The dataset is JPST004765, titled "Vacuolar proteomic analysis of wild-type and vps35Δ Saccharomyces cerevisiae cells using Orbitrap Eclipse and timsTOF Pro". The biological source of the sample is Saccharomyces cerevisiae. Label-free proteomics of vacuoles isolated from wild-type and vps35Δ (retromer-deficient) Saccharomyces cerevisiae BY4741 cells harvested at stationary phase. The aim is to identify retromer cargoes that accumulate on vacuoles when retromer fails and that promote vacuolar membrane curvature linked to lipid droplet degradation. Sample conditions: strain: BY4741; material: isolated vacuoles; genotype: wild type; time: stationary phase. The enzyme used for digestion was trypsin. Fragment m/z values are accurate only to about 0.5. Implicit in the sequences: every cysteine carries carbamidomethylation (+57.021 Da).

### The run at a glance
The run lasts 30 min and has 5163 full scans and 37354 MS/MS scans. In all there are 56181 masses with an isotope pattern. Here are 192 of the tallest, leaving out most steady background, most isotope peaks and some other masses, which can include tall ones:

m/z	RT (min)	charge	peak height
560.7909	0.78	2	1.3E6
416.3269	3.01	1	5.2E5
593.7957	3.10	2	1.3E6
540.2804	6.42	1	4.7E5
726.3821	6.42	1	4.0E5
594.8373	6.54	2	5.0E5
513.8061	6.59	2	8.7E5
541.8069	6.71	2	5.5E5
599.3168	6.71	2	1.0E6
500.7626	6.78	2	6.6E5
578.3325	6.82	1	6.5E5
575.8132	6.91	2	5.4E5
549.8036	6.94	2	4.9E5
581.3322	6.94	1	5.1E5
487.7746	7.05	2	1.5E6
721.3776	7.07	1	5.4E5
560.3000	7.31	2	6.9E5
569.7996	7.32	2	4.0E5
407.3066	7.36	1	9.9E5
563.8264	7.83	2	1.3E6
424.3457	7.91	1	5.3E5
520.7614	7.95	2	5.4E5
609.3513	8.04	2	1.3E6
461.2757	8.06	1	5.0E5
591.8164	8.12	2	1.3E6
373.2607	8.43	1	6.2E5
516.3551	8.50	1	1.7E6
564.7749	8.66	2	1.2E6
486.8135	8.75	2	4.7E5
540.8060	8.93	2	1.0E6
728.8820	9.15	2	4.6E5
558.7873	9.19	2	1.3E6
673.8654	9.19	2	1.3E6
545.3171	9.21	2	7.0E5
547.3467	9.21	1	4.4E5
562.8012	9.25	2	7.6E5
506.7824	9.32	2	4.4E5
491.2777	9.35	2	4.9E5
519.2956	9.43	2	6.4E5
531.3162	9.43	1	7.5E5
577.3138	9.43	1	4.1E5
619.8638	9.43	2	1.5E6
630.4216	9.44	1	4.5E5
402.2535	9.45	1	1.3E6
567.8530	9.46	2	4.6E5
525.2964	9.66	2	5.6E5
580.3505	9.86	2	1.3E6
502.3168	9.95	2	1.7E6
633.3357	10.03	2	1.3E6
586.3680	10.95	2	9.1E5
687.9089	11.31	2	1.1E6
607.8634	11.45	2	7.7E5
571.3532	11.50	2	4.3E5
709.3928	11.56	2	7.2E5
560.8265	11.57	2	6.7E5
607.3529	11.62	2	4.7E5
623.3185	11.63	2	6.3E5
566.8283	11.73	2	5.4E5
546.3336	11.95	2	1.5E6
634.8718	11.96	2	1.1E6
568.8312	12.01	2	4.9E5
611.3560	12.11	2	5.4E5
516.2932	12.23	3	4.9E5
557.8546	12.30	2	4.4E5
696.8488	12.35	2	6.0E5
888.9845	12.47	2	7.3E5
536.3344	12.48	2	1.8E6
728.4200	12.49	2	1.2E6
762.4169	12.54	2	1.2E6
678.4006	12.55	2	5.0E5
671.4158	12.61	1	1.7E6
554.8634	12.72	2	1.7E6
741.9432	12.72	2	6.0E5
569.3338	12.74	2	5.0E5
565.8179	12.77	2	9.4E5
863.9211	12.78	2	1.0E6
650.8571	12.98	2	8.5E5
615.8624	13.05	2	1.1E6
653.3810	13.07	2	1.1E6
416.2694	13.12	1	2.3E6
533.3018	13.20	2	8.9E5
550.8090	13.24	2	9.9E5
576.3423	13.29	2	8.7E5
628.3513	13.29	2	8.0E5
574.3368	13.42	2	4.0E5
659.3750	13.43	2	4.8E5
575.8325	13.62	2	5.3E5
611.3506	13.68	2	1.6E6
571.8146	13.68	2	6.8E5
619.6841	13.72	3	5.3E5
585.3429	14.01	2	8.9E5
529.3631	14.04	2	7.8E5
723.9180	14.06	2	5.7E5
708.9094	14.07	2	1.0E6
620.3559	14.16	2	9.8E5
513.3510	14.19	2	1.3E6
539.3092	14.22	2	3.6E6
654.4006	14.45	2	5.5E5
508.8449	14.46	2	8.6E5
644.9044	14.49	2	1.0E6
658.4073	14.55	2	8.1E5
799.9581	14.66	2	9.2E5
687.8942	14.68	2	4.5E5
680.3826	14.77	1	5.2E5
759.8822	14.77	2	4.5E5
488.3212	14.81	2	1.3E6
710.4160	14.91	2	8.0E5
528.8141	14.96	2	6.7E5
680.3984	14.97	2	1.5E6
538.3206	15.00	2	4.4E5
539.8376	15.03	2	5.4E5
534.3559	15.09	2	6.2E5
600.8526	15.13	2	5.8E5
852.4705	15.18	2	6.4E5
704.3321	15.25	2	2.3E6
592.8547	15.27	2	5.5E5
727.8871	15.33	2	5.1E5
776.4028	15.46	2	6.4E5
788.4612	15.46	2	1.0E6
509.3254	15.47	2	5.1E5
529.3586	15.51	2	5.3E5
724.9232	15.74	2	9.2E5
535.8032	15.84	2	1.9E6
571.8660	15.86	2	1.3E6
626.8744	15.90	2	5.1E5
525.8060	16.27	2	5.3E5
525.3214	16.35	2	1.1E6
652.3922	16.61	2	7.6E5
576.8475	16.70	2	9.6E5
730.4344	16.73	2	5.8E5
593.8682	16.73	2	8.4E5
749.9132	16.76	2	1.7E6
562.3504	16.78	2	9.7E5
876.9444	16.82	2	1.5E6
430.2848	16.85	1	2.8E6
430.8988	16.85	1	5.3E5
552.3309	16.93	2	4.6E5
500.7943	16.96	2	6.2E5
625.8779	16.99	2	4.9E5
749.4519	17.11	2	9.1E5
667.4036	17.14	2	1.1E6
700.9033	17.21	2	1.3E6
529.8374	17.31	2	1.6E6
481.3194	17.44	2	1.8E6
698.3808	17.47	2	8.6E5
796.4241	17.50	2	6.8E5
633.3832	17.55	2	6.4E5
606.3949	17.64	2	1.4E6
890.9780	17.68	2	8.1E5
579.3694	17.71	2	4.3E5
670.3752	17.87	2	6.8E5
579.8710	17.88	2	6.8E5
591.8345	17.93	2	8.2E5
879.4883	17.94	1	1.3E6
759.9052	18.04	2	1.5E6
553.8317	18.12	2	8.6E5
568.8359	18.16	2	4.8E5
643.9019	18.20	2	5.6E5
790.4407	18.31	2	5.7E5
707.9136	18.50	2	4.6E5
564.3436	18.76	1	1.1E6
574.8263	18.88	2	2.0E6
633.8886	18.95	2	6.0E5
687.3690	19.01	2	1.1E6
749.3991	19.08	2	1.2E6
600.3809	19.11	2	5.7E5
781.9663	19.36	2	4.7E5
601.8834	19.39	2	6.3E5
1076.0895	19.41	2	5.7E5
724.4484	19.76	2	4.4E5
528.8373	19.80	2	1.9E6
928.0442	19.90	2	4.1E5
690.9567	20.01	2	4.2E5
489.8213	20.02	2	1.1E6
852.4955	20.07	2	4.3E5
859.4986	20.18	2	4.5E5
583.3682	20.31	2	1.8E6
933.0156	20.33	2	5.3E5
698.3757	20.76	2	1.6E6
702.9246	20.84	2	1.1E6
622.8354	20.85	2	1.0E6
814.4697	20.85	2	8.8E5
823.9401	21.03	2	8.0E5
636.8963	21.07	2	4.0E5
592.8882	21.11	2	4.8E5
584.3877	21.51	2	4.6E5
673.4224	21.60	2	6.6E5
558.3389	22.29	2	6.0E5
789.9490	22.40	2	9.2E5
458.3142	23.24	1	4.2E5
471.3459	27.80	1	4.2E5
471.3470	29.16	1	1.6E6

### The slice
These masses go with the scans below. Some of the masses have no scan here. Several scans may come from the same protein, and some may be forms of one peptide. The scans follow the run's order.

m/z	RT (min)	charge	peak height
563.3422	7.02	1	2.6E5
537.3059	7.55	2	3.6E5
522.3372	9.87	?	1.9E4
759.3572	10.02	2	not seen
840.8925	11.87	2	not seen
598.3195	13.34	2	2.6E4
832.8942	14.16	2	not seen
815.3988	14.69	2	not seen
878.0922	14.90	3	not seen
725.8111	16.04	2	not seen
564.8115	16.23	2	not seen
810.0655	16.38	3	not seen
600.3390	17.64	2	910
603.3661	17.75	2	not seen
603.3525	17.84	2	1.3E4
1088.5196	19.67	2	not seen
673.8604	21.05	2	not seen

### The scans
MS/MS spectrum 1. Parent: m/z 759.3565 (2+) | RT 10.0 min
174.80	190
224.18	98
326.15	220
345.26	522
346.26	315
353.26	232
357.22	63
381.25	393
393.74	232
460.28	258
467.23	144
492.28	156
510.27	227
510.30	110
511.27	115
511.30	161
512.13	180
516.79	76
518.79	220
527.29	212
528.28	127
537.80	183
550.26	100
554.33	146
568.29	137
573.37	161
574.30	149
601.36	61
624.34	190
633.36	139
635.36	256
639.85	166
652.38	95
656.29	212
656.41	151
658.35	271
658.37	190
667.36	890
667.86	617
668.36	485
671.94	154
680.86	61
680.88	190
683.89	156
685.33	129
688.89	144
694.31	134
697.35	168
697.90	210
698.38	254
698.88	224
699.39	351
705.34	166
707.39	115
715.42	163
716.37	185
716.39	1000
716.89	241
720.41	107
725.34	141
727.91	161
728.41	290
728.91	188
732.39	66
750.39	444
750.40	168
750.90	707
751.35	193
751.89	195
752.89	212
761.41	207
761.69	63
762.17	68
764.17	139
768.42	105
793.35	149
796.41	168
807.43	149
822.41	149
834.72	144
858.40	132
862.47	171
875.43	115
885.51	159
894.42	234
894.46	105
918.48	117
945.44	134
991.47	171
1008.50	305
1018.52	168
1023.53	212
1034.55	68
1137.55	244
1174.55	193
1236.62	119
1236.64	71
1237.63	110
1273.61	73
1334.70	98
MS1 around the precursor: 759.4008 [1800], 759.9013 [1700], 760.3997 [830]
Ion assignments: y3 +PTK 345.26; y4 +D 460.28; y5 +I 573.37; y6 +M[Oxidation] 720.41; y7 +S 807.43; y8 +S 894.42; y9 +N 1008.50; y10 +E 1137.55; y11 +V 1236.62; y12 2+ +P 667.36; b4 381.25; b5 +E 510.27; b6 +N 624.34; b9 +SSM[Oxidation] 945.44; y9-NH3 991.47; b5-H2O 492.28; b7-NH3 694.31; a4 353.26; parent-H2O 2+ 750.39
Candidate peptides:
1) SPPVENSSM[Oxidation]IDPTK (99%)
Source protein: Putative Xaa-Pro aminopeptidase FRA1 (FRA1, Q07825)

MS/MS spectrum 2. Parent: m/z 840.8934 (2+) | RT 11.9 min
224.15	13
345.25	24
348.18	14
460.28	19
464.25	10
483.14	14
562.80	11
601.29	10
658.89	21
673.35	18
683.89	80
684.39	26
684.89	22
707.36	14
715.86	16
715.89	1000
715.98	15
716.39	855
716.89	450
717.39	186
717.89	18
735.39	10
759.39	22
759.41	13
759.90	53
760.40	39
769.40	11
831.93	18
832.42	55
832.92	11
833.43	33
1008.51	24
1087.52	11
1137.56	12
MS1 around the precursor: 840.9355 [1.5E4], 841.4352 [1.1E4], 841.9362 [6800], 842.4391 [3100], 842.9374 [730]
Compared with scan 1, this peptide measures about 163.07 Da heavier. Recurring here: scan 1's y3, y4 and y9.
Ion assignments: y3 +PTK 345.25; y4 +D 460.28; y9 1008.51; y13 2+ 715.89; b7-H2O 769.40
Candidate peptides:
1) YSPPVENSSM[Oxidation]IDPTK (90%)
Source protein: Putative Xaa-Pro aminopeptidase FRA1 (FRA1, Q07825)

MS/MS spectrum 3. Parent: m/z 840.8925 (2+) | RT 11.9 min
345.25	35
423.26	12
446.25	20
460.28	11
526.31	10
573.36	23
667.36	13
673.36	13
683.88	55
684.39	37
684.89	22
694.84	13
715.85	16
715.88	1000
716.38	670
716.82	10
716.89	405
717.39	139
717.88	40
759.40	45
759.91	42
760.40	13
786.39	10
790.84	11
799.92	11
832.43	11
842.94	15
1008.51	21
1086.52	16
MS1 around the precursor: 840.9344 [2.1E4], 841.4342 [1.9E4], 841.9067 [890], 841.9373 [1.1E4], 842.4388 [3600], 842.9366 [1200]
Same precursor as scan 2 and at about the same time. The peaks in common include scan 2's y3, y4, y9 and y13 2+.
Ion assignments: y3 +PTK 345.25; y4 +D 460.28; y5 +I 573.36; y9 1008.51; y13 2+ 715.88
Candidate peptides:
1) YSPPVENSSM[Oxidation]IDPTK (90%)
Source protein: Putative Xaa-Pro aminopeptidase FRA1 (FRA1, Q07825)

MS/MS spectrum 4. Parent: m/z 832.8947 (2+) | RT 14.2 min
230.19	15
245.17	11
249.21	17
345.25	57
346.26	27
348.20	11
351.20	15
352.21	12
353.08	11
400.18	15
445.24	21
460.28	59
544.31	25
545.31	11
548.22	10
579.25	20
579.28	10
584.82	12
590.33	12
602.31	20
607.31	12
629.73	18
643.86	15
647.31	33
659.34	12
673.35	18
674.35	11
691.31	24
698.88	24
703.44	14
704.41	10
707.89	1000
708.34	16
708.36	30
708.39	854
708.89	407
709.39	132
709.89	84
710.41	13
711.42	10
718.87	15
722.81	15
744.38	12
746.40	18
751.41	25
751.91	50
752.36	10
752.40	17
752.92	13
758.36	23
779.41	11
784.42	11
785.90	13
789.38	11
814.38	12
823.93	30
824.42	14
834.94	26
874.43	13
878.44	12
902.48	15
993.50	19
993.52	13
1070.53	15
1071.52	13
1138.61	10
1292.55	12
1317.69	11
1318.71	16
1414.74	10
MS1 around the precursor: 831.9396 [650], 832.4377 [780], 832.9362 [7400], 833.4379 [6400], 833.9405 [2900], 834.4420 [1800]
Relative to scan 3, this peptide measures about 16.00 Da lighter. Shared peaks include that scan's y3 and y4. Shifted by that mass, divided by the ion's charge: scan 3's y13 2+ to 707.89.
Ion assignments: y3 +PTK 345.25; y4 +D 460.28; y13 2+ 707.89; y14 2+ +S 751.41; b4 445.24; b5 +V 544.31; y13-H2O 2+ 698.88; parent-H2O 2+ 823.93; b5 isotope 545.31
Candidate peptides:
1) YSPPVENSSMIDPTK (99%)
Source protein: Putative Xaa-Pro aminopeptidase FRA1 (FRA1, Q07825)

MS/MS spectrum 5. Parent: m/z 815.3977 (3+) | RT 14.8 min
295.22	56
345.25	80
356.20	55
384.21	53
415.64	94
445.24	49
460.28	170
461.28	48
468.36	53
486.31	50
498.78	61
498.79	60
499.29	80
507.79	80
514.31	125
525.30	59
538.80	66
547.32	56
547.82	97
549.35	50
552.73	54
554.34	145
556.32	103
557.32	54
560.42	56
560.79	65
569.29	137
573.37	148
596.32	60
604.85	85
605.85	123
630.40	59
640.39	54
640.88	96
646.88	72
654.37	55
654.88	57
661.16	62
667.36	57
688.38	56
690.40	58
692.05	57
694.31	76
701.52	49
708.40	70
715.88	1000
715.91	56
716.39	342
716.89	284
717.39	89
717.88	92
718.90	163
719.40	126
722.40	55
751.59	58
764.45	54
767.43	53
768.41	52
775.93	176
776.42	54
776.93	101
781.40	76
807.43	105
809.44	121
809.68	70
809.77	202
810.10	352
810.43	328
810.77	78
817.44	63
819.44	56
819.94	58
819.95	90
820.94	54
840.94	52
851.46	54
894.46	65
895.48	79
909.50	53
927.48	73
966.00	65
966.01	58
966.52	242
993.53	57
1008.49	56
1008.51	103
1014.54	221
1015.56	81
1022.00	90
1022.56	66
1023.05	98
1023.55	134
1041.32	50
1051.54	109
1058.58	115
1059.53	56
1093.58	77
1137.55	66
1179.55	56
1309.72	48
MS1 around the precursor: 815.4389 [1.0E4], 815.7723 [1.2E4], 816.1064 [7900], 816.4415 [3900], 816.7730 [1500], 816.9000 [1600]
Compared with scan 2, this peptide measures about 763.40 Da heavier. Recurring here: that scan's y3, y4, y9 and y13 2+.
Ion assignments: y3 +PTK 345.25; y4 +D 460.28; y5 +I 573.37; y7 +SM[Oxidation] 807.43; y8 +S 894.46; y9 +N 1008.51; y10 +E 1137.55; y10 2+ 569.29; y12 2+ +PV 667.36; y13 2+ +P 715.88; y15 2+ +YS 840.94; y17 2+ +IH 966.00; y18 2+ +I 1022.56; b6 514.31; b8 +IH 764.45; b9 +Y 927.48; b10 +S 1014.54; b10 2+ 507.79; b12 2+ +PP 604.85; b13 2+ +V 654.37; b14 2+ +E 718.90; b15 2+ +N 775.93; b16 2+ +S 819.44; b5-NH3 384.21; b16-H2O 2+ 810.43; b11 2+ or y5-NH3 556.32; parent-H2O 3+ 809.77; y4 isotope 461.28; b10 isotope 1015.56
Candidate peptides:
1) GSNAAIIHYSPPVENSSM[Oxidation]IDPTK (99%)
Source protein: Putative Xaa-Pro aminopeptidase FRA1 (FRA1, Q07825)

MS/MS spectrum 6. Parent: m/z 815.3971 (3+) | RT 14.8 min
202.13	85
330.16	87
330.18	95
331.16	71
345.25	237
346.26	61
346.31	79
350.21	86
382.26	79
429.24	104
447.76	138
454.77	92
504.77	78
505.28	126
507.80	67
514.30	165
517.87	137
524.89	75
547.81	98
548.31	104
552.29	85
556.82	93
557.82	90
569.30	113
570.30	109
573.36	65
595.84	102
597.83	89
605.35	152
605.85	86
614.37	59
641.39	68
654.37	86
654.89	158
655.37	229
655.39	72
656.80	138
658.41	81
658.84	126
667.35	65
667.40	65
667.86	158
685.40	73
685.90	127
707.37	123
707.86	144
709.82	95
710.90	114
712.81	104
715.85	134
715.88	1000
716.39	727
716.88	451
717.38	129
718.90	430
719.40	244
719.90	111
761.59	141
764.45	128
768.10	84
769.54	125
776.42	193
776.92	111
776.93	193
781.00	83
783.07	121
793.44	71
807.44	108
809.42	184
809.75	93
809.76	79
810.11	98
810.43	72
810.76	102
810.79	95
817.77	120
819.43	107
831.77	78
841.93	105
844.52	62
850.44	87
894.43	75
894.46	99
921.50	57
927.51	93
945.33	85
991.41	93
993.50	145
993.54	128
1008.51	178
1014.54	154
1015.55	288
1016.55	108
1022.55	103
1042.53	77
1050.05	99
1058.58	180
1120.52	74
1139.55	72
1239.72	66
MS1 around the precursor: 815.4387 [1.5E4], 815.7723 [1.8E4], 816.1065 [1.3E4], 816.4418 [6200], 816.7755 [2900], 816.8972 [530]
Same precursor as scan 5 and at about the same time. The peaks in common include that scan's y3, y5, y7, y8, y9, y12 2+, y13 2+ and y18 2+.
Ion assignments: y3 +PTK 345.25; y5 +ID 573.36; y7 +SM[Oxidation] 807.44; y8 +S 894.46; y9 +N 1008.51; y9 2+ 504.77; y12 2+ +PVE 667.35; y13 2+ +P 715.88; y18 2+ 1022.55; b4 330.18; b6 +AI 514.30; b8 +IH 764.45; b9 +Y 927.51; b10 +S 1014.54; b10 2+ 507.80; b13 2+ +PPV 654.37; b14 2+ +E 718.90; b16 2+ +NS 819.43; y10-NH3 1120.52; parent-H2O 3+ 809.75
Candidate peptides:
1) GSNAAIIHYSPPVENSSM[Oxidation]IDPTK (99%)
Source protein: Putative Xaa-Pro aminopeptidase FRA1 (FRA1, Q07825)

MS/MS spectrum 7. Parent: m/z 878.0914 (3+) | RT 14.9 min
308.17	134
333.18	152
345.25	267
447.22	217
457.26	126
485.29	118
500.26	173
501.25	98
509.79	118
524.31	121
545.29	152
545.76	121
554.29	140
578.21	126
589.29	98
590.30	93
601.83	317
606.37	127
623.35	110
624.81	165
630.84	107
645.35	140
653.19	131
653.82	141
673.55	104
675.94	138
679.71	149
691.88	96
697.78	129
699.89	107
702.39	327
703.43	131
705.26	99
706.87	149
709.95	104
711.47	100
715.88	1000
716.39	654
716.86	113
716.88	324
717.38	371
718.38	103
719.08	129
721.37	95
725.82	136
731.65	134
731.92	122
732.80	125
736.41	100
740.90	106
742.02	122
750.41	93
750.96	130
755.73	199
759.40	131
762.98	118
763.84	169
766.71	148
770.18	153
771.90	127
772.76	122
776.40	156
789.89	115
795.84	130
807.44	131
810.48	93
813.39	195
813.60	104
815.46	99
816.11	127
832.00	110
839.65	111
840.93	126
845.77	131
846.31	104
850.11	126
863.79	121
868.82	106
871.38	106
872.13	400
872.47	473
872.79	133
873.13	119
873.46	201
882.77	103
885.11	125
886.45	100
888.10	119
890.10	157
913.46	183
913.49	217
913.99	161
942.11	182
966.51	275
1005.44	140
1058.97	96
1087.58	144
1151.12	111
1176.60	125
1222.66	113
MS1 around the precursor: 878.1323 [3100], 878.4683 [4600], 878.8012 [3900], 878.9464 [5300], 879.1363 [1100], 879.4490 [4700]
Compared with scan 5, the neutral mass is about 188.08 Da heavier. Shared peaks include scan 5's y3, y7, y13 2+ and y15 2+. Shifted by that mass, divided by the ion's charge: scan 5's b6 to 702.39 (b8 here), b10 2+ to 601.83 (b12 2+ here), b16 2+ to 913.49 (b18 2+ here).
Ion assignments: y3 +PTK 345.25; y7 807.44; y13 2+ 715.88; y14 2+ +S 759.40; y15 2+ +Y 840.93; y23 2+ 1222.66; b4 333.18; b5 +N 447.22; b7 +AA 589.29; b8 +I 702.39; b9 +I 815.46; b12 2+ +HYS 601.83; b18 2+ 913.49; b6-H2O 500.26; parent-H2O 3+ 872.47; b8 isotope 703.43
Candidate peptides:
1) STGSNAAIIHYSPPVENSSM[Oxidation]IDPTK (99%)
Source protein: Putative Xaa-Pro aminopeptidase FRA1 (FRA1, Q07825)

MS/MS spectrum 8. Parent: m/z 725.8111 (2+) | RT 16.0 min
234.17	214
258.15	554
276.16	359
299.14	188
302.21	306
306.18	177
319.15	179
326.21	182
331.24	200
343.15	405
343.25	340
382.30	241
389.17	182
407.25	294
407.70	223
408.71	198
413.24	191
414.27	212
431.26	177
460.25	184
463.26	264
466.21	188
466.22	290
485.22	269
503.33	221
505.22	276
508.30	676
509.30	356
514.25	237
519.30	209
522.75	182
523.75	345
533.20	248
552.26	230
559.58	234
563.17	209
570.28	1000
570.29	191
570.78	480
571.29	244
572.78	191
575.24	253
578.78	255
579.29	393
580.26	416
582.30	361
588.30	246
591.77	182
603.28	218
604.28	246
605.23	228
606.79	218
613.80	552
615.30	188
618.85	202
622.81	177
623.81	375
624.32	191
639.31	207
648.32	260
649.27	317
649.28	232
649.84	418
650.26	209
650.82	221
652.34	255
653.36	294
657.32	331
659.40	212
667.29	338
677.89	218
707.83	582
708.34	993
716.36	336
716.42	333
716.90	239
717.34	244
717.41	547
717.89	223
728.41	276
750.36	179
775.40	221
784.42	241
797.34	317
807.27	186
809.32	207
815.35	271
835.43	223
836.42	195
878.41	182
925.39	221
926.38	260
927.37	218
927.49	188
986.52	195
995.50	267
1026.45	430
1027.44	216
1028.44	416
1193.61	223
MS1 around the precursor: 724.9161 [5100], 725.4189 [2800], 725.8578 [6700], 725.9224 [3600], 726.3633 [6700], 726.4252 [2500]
Ion assignments: y4 407.25; y5 +T 508.30; y7 +FE 784.42; b4 466.22; b5 +N 580.26; b6 +S 667.29; b5-NH3 563.17; b6-H2O 649.27; b8-H2O 925.39; b8-NH3 926.38; b9-H2O 1026.45; a2 234.17; a5 552.26; parent-H2O 2+ 716.90
Candidate peptides:
1) NFM[Oxidation]GNSFETISST (99%)
Source protein: Putative Xaa-Pro aminopeptidase FRA1 (FRA1, Q07825)

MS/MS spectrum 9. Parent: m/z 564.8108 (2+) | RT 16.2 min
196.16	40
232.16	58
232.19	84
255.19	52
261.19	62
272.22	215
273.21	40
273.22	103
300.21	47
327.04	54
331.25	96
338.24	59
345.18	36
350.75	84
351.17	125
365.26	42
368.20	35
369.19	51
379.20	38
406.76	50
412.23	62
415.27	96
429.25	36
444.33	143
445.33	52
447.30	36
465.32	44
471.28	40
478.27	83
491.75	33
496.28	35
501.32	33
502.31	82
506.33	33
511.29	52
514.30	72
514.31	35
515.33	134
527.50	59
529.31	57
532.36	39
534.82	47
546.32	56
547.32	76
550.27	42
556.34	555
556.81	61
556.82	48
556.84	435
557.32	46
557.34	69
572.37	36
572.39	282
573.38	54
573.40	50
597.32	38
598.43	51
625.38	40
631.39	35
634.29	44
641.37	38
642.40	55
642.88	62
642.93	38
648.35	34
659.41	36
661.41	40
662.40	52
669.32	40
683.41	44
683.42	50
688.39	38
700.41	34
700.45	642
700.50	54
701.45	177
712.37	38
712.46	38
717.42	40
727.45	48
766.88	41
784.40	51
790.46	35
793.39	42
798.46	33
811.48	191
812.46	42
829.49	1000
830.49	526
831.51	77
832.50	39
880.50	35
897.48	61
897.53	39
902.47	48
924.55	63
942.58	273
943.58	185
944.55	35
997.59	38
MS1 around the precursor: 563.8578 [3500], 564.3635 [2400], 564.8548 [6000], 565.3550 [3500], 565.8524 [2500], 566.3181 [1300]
Ion assignments: y2 +GR 232.19; y3 +V 331.25; y4 +L 444.33; y5 +Q 572.39; y6 +Q 700.45; y6 2+ 351.17; y7 +E 829.49; y7 2+ 415.27; y8 +L 942.58; b2 +WL 300.21; b3 +E 429.25; b4 +Q 557.34; b6 +QL 798.46; b7 +V 897.48; y6-NH3 683.42; y7-H2O 811.48; y8-H2O 924.55; b7-NH3 880.50; a2 272.22; y4 isotope 445.33; y5 isotope 573.38; y7 isotope 830.49; y8 isotope 943.58
Candidate peptides:
1) WLEQQLVGR (99%)
Source protein: Putative Xaa-Pro aminopeptidase FRA1 (FRA1, Q07825)

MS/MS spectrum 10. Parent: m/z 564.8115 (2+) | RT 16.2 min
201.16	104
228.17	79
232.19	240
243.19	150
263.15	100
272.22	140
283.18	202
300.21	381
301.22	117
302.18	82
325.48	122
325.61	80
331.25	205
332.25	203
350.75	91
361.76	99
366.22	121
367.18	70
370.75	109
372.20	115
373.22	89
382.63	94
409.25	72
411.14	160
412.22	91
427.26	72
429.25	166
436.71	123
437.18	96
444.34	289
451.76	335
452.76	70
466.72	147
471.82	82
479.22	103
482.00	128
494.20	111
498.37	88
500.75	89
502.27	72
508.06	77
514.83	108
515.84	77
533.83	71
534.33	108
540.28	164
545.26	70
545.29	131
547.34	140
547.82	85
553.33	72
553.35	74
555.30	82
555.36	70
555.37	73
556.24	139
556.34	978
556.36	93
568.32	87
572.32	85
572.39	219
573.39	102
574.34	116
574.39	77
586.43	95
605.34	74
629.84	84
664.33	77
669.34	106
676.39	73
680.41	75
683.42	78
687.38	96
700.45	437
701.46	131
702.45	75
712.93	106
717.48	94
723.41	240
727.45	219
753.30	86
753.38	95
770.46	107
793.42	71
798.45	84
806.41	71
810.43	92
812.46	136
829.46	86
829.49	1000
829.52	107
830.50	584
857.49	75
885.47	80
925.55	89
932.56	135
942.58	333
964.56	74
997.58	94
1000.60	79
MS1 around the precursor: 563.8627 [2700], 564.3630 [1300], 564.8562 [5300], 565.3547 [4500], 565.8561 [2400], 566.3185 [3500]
Same precursor as scan 9 and at about the same time. Shared peaks include scan 9's y2, y3, y4, y5, y6, y6 2+, y7 and y8.
Ion assignments: y2 +GR 232.19; y3 +V 331.25; y4 +L 444.34; y5 +Q 572.39; y6 +Q 700.45; y6 2+ 350.75; y7 +E 829.49; y8 +L 942.58; y8 2+ 471.82; b2 +WL 300.21; b3 +E 429.25; b6 +QQL 798.45; y4-NH3 427.26; y5-NH3 555.37; y6-NH3 683.42; y7-NH3 812.46; y8-NH3 925.55; b3-H2O 411.14; b4-NH3 540.28; a2 272.22; y5 isotope 573.39; y6 isotope 701.46
Candidate peptides:
1) WLEQQLVGR (99%)
Source protein: Putative Xaa-Pro aminopeptidase FRA1 (FRA1, Q07825)

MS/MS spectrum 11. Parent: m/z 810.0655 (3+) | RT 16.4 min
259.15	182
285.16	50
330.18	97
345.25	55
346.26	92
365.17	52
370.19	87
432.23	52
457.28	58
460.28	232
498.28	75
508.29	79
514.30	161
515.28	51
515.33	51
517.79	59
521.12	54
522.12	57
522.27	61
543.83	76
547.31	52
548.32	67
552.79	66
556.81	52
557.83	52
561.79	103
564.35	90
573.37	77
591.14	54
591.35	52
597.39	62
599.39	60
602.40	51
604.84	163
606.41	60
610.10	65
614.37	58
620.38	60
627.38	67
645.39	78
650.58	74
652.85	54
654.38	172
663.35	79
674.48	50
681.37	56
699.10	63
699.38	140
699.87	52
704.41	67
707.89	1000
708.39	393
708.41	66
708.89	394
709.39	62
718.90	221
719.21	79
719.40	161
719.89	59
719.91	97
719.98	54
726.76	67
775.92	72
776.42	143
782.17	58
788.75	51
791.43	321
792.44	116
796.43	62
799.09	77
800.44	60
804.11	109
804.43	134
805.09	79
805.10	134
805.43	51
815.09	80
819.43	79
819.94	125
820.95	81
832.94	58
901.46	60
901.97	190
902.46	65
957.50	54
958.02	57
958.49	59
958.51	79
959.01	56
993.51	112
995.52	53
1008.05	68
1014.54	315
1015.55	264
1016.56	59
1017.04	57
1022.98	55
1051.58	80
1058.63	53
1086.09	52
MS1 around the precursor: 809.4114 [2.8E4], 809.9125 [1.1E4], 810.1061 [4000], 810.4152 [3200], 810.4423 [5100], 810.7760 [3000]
Relative to scan 6, the neutral mass is about 15.99 Da lighter. The peaks in common include that scan's b4, b6, b13 2+, b14 2+, b16 2+, y3 and y5. Shifted by that mass, divided by the ion's charge: that scan's y7 to 791.43, y13 2+ to 707.89.
Ion assignments: y3 +PTK 345.25; y4 +D 460.28; y5 +I 573.37; y6 +M 704.41; y7 +S 791.43; y13 2+ 707.89; y15 2+ +YS 832.94; y16 2+ +H 901.46; y17 2+ +I 958.02; b3 +GSN 259.15; b4 +A 330.18; b6 +AI 514.30; b7 +I 627.38; b12 2+ 604.84; b13 2+ +V 654.38; b14 2+ +E 718.90; b15 2+ +N 775.92; b16 2+ +S 819.43; b10 or y18 2+ 1014.54; parent-H2O 3+ 804.43; b6 isotope 515.28; y7 isotope 792.44
Candidate peptides:
1) GSNAAIIHYSPPVENSSMIDPTK (99%)
Source protein: Putative Xaa-Pro aminopeptidase FRA1 (FRA1, Q07825)

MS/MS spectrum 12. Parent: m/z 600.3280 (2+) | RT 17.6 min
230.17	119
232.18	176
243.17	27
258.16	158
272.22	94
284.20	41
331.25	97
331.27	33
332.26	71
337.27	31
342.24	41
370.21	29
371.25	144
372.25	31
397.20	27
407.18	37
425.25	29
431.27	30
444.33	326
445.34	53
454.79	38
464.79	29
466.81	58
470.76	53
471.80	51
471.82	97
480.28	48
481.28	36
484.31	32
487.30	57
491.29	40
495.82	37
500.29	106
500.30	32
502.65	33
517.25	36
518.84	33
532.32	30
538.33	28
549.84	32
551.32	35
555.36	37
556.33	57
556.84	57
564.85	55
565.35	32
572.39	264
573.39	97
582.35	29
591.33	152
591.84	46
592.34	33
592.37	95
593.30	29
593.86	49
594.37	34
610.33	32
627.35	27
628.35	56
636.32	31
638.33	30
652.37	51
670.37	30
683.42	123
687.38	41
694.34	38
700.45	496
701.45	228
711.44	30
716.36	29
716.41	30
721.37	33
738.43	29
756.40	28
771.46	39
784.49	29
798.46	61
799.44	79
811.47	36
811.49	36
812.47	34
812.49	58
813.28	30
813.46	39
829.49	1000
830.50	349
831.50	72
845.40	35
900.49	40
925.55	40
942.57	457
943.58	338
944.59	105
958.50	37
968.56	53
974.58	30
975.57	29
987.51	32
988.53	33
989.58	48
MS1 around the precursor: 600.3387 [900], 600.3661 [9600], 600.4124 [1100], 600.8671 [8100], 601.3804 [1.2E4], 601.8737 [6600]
Compared with scan 10, this peptide measures about 71.03 Da heavier. The peaks in common include that scan's y2, y3, y4, y5, y6, y7, y8 and y8 2+. Shifted by that mass: that scan's b2 to 371.25 (b3 here), b3 to 500.29 (b4 here).
Ion assignments: y2 +GR 232.18; y3 +V 331.25; y4 +L 444.33; y5 +Q 572.39; y6 +Q 700.45; y7 +E 829.49; y8 +L 942.57; y8 2+ 471.82; b2 +AW 258.16; b3 +L 371.25; b4 +E 500.29; b5 +Q 628.35; b6 +Q 756.40; b8 +LV 968.56; y5-NH3 555.36; y6-NH3 683.42; y7-H2O 811.47; y7-NH3 812.49; y8-NH3 925.55; b5-H2O 610.33; b6-H2O 738.43; a2 230.17; parent-H2O 2+ 591.33; b3 isotope 372.25; y4 isotope 445.34; y5 isotope 573.39; y6 isotope 701.45; y7 isotope 830.50; y8 isotope 943.58
Candidate peptides:
1) AWLEQQLVGR (99%)
Source protein: Putative Xaa-Pro aminopeptidase FRA1 (FRA1, Q07825)

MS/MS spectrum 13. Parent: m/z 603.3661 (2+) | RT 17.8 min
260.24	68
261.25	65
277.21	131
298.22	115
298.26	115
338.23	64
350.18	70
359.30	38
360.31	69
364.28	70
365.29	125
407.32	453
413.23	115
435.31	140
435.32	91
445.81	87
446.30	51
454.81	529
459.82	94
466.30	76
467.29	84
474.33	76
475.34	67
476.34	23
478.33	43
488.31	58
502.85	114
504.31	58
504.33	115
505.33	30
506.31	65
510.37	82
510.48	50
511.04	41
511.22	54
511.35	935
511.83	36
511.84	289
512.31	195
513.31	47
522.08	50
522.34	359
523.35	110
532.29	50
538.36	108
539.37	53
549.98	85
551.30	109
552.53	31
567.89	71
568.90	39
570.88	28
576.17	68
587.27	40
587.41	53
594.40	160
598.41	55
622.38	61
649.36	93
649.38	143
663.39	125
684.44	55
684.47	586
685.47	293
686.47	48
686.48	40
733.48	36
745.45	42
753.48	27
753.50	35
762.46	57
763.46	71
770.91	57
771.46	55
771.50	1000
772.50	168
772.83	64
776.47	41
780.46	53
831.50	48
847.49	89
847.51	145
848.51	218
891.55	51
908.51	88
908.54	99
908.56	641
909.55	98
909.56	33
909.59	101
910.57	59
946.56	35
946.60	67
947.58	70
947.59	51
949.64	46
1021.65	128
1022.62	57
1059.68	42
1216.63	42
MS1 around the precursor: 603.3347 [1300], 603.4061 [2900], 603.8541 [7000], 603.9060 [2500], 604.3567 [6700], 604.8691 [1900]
Ion assignments: y2 +LK 260.24; y3 +V 359.30; y4 +D 474.33; y5 +I 587.41; y6 +P 684.47; y7 +S 771.50; y8 +H 908.56; y8 2+ 454.81; y9 +I 1021.65; y9 2+ 511.35; y10 2+ +I 567.89; b3 +AII 298.22; b4 +H 435.31; b5 +S 522.34; b8 +PID 847.51; b9 +V 946.60; b10 +L 1059.68; y7-H2O 753.50; y8-NH3 891.55; y8-H2O 2+ 445.81; b5-H2O 504.33; a4 407.32; parent-H2O 2+ 594.40; b5-H2O isotope 505.33; b5 isotope 523.35; y6 isotope 685.47; y7 isotope 772.50; y8 isotope 909.55; y9 isotope 1022.62
Candidate peptides:
1) AIIHSPIDVLK (99%)
Source protein: Putative Xaa-Pro aminopeptidase FRA1 (FRA1, Q07825)

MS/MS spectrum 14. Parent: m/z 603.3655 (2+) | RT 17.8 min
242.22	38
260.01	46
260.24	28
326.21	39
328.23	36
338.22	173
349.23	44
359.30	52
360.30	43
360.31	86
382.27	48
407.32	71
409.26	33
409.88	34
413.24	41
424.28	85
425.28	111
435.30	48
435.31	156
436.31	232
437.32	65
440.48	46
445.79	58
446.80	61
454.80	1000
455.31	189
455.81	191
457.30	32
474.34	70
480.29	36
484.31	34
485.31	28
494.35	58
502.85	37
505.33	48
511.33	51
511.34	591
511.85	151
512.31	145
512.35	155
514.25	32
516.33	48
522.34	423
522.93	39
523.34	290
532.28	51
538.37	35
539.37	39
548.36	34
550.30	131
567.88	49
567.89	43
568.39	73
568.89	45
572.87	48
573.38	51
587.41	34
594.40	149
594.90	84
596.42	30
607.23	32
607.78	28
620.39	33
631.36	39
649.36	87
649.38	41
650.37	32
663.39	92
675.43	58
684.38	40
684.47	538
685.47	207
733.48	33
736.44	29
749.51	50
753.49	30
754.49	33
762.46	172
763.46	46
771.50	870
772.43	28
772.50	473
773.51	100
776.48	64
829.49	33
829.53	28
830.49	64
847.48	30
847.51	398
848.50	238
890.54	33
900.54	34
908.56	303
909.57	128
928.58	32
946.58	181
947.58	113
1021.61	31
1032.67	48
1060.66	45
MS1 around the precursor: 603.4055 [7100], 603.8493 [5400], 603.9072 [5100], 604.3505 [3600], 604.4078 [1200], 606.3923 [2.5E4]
The same precursor as scan 13 and at about the same time. Shared peaks include scan 13's y4, y5, y6, y7, y8, y8 2+, y9 and y9 2+.
Ion assignments: y2 +LK 260.24; y3 +V 359.30; y4 +D 474.34; y5 +I 587.41; y6 +P 684.47; y7 +S 771.50; y8 +H 908.56; y8 2+ 454.80; y9 +I 1021.61; y9 2+ 511.34; b4 435.31; b5 +S 522.34; b8 +PID 847.51; b8 2+ 424.28; b9 +V 946.58; y2-H2O 242.22; y4-NH3 457.30; y7-H2O 753.49; y7-NH3 754.49; y8-H2O 890.54; b8-H2O 829.49; b9-H2O 928.58; a4 407.32; parent-H2O 2+ 594.40; y6 isotope 685.47; y7 isotope 772.43; b8 isotope 848.50; y8 isotope 909.57; b9 isotope 947.58
Candidate peptides:
1) AIIHSPIDVLK (99%)
Source protein: Putative Xaa-Pro aminopeptidase FRA1 (FRA1, Q07825)

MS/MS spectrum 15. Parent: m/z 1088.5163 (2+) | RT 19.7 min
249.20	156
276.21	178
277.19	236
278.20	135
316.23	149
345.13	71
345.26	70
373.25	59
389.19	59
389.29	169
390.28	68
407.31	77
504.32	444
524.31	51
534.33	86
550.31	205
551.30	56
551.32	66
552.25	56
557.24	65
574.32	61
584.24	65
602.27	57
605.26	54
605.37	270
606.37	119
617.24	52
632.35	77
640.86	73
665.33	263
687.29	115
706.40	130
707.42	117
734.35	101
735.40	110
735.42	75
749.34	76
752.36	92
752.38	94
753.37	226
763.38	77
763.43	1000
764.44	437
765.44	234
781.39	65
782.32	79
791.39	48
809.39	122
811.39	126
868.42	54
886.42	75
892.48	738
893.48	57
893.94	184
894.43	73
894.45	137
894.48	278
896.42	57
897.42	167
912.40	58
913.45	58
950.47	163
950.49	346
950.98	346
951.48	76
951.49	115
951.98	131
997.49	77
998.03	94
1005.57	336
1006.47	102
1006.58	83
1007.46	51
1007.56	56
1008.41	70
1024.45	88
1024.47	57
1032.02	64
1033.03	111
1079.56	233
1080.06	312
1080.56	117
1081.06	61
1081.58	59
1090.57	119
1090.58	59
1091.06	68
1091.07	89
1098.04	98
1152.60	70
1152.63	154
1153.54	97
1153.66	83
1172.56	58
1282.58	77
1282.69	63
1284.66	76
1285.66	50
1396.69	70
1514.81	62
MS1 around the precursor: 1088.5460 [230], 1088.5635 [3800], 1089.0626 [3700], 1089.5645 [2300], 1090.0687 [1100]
Ion assignments: y2 +TR 276.21; y3 +I 389.29; y4 +D 504.32; y5 +T 605.37; y6 +T 706.40; y7 +G 763.43; y8 +E 892.48; y9 +L 1005.57; y10 +F 1152.63; y11 2+ +Q 640.86; y16 2+ 893.94; y17 2+ +L 950.49; y18 2+ +Y 1032.02; b2 +IY 277.19; b3 +L 390.28; b4 +C 550.31; b5 +D 665.33; b6 +S 752.38; b7 +G 809.39; b8 +S 896.42; b9 +Q 1024.45; b11 +FL 1284.66; b3-NH3 373.25; b6-H2O 734.35; b7-H2O 791.39; b12-NH3 1396.69; a2 249.20; a7 781.39; a8 868.42; parent-H2O 2+ 1079.56; b4 isotope 551.30; y5 isotope 606.37; y7 isotope 764.44; y8 isotope 893.48; b11 isotope 1285.66
Candidate peptides:
1) IYLCDSGSQFLEGTTDITR (99%)
Source protein: Putative Xaa-Pro aminopeptidase FRA1 (FRA1, Q07825)

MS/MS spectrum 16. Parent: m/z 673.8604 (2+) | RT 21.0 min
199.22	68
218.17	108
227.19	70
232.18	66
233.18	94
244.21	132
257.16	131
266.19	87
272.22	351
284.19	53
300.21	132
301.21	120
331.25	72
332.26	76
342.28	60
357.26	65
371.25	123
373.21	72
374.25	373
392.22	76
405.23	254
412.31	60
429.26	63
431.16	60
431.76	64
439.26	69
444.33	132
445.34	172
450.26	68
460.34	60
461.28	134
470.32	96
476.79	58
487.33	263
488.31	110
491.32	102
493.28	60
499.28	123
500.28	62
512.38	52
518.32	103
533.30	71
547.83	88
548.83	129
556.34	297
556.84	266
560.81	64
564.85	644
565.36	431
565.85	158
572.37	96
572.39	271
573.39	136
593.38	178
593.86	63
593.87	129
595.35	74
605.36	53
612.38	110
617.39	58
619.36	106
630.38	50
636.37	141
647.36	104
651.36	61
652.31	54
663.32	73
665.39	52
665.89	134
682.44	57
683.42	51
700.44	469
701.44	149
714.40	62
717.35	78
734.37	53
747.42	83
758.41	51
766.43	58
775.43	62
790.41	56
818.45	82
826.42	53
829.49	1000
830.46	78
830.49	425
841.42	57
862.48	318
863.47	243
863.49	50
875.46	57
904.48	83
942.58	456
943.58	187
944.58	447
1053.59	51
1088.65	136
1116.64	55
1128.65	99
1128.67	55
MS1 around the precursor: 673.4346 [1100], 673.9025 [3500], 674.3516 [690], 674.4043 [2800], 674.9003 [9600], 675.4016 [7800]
Against scan 12, the neutral mass is about 147.06 Da heavier. Shared peaks include that scan's y2, y3, y4, y5, y6, y7 and y8. Shifted by that mass: scan 12's b2 to 405.23 (b3 here), b3 to 518.32 (b4 here), b4 to 647.36 (b5 here), b5 to 775.43 (b6 here).
Ion assignments: y2 +GR 232.18; y3 +V 331.25; y4 +L 444.33; y5 +Q 572.39; y6 +Q 700.44; y7 +E 829.49; y8 +L 942.58; y9 +W 1128.65; y9 2+ 564.85; b3 +FAW 405.23; b4 +L 518.32; b5 +E 647.36; b6 +Q 775.43; y6-H2O 682.44; b6-NH3 758.41; a5 619.36; a6 747.42; a7 875.46; y5 isotope 573.39; y6 isotope 701.44; y7 isotope 830.46; y8 isotope 943.58
Candidate peptides:
1) FAWLEQQLVGR (99%)
Source protein: Putative Xaa-Pro aminopeptidase FRA1 (FRA1, Q07825)

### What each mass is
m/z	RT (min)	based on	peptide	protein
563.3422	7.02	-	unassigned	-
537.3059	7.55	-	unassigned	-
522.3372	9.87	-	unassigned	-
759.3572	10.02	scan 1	SPPVENSSM[Oxidation]IDPTK	FRA1
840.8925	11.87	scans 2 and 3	YSPPVENSSM[Oxidation]IDPTK	FRA1
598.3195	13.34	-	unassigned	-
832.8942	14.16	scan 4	YSPPVENSSMIDPTK	FRA1
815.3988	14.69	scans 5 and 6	GSNAAIIHYSPPVENSSM[Oxidation]IDPTK	FRA1
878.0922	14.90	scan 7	STGSNAAIIHYSPPVENSSM[Oxidation]IDPTK	FRA1
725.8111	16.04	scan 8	NFM[Oxidation]GNSFETISST	FRA1
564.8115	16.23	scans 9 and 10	WLEQQLVGR	FRA1
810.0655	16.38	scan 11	GSNAAIIHYSPPVENSSMIDPTK	FRA1
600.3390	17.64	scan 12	AWLEQQLVGR	FRA1
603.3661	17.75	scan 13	AIIHSPIDVLK	FRA1
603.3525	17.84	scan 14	AIIHSPIDVLK	FRA1
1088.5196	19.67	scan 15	IYLCDSGSQFLEGTTDITR	FRA1
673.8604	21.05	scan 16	FAWLEQQLVGR	FRA1

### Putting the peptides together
- Scans 1, 2, 3, 4, 5, 6, 7, 8, 9, 10, 11, 12, 13, 14, 15 and 16: 10 peptides of Putative Xaa-Pro aminopeptidase FRA1 (FRA1, Q07825). These scans cover residues 443-453, 479-489 and 511-565 of its 749 residues.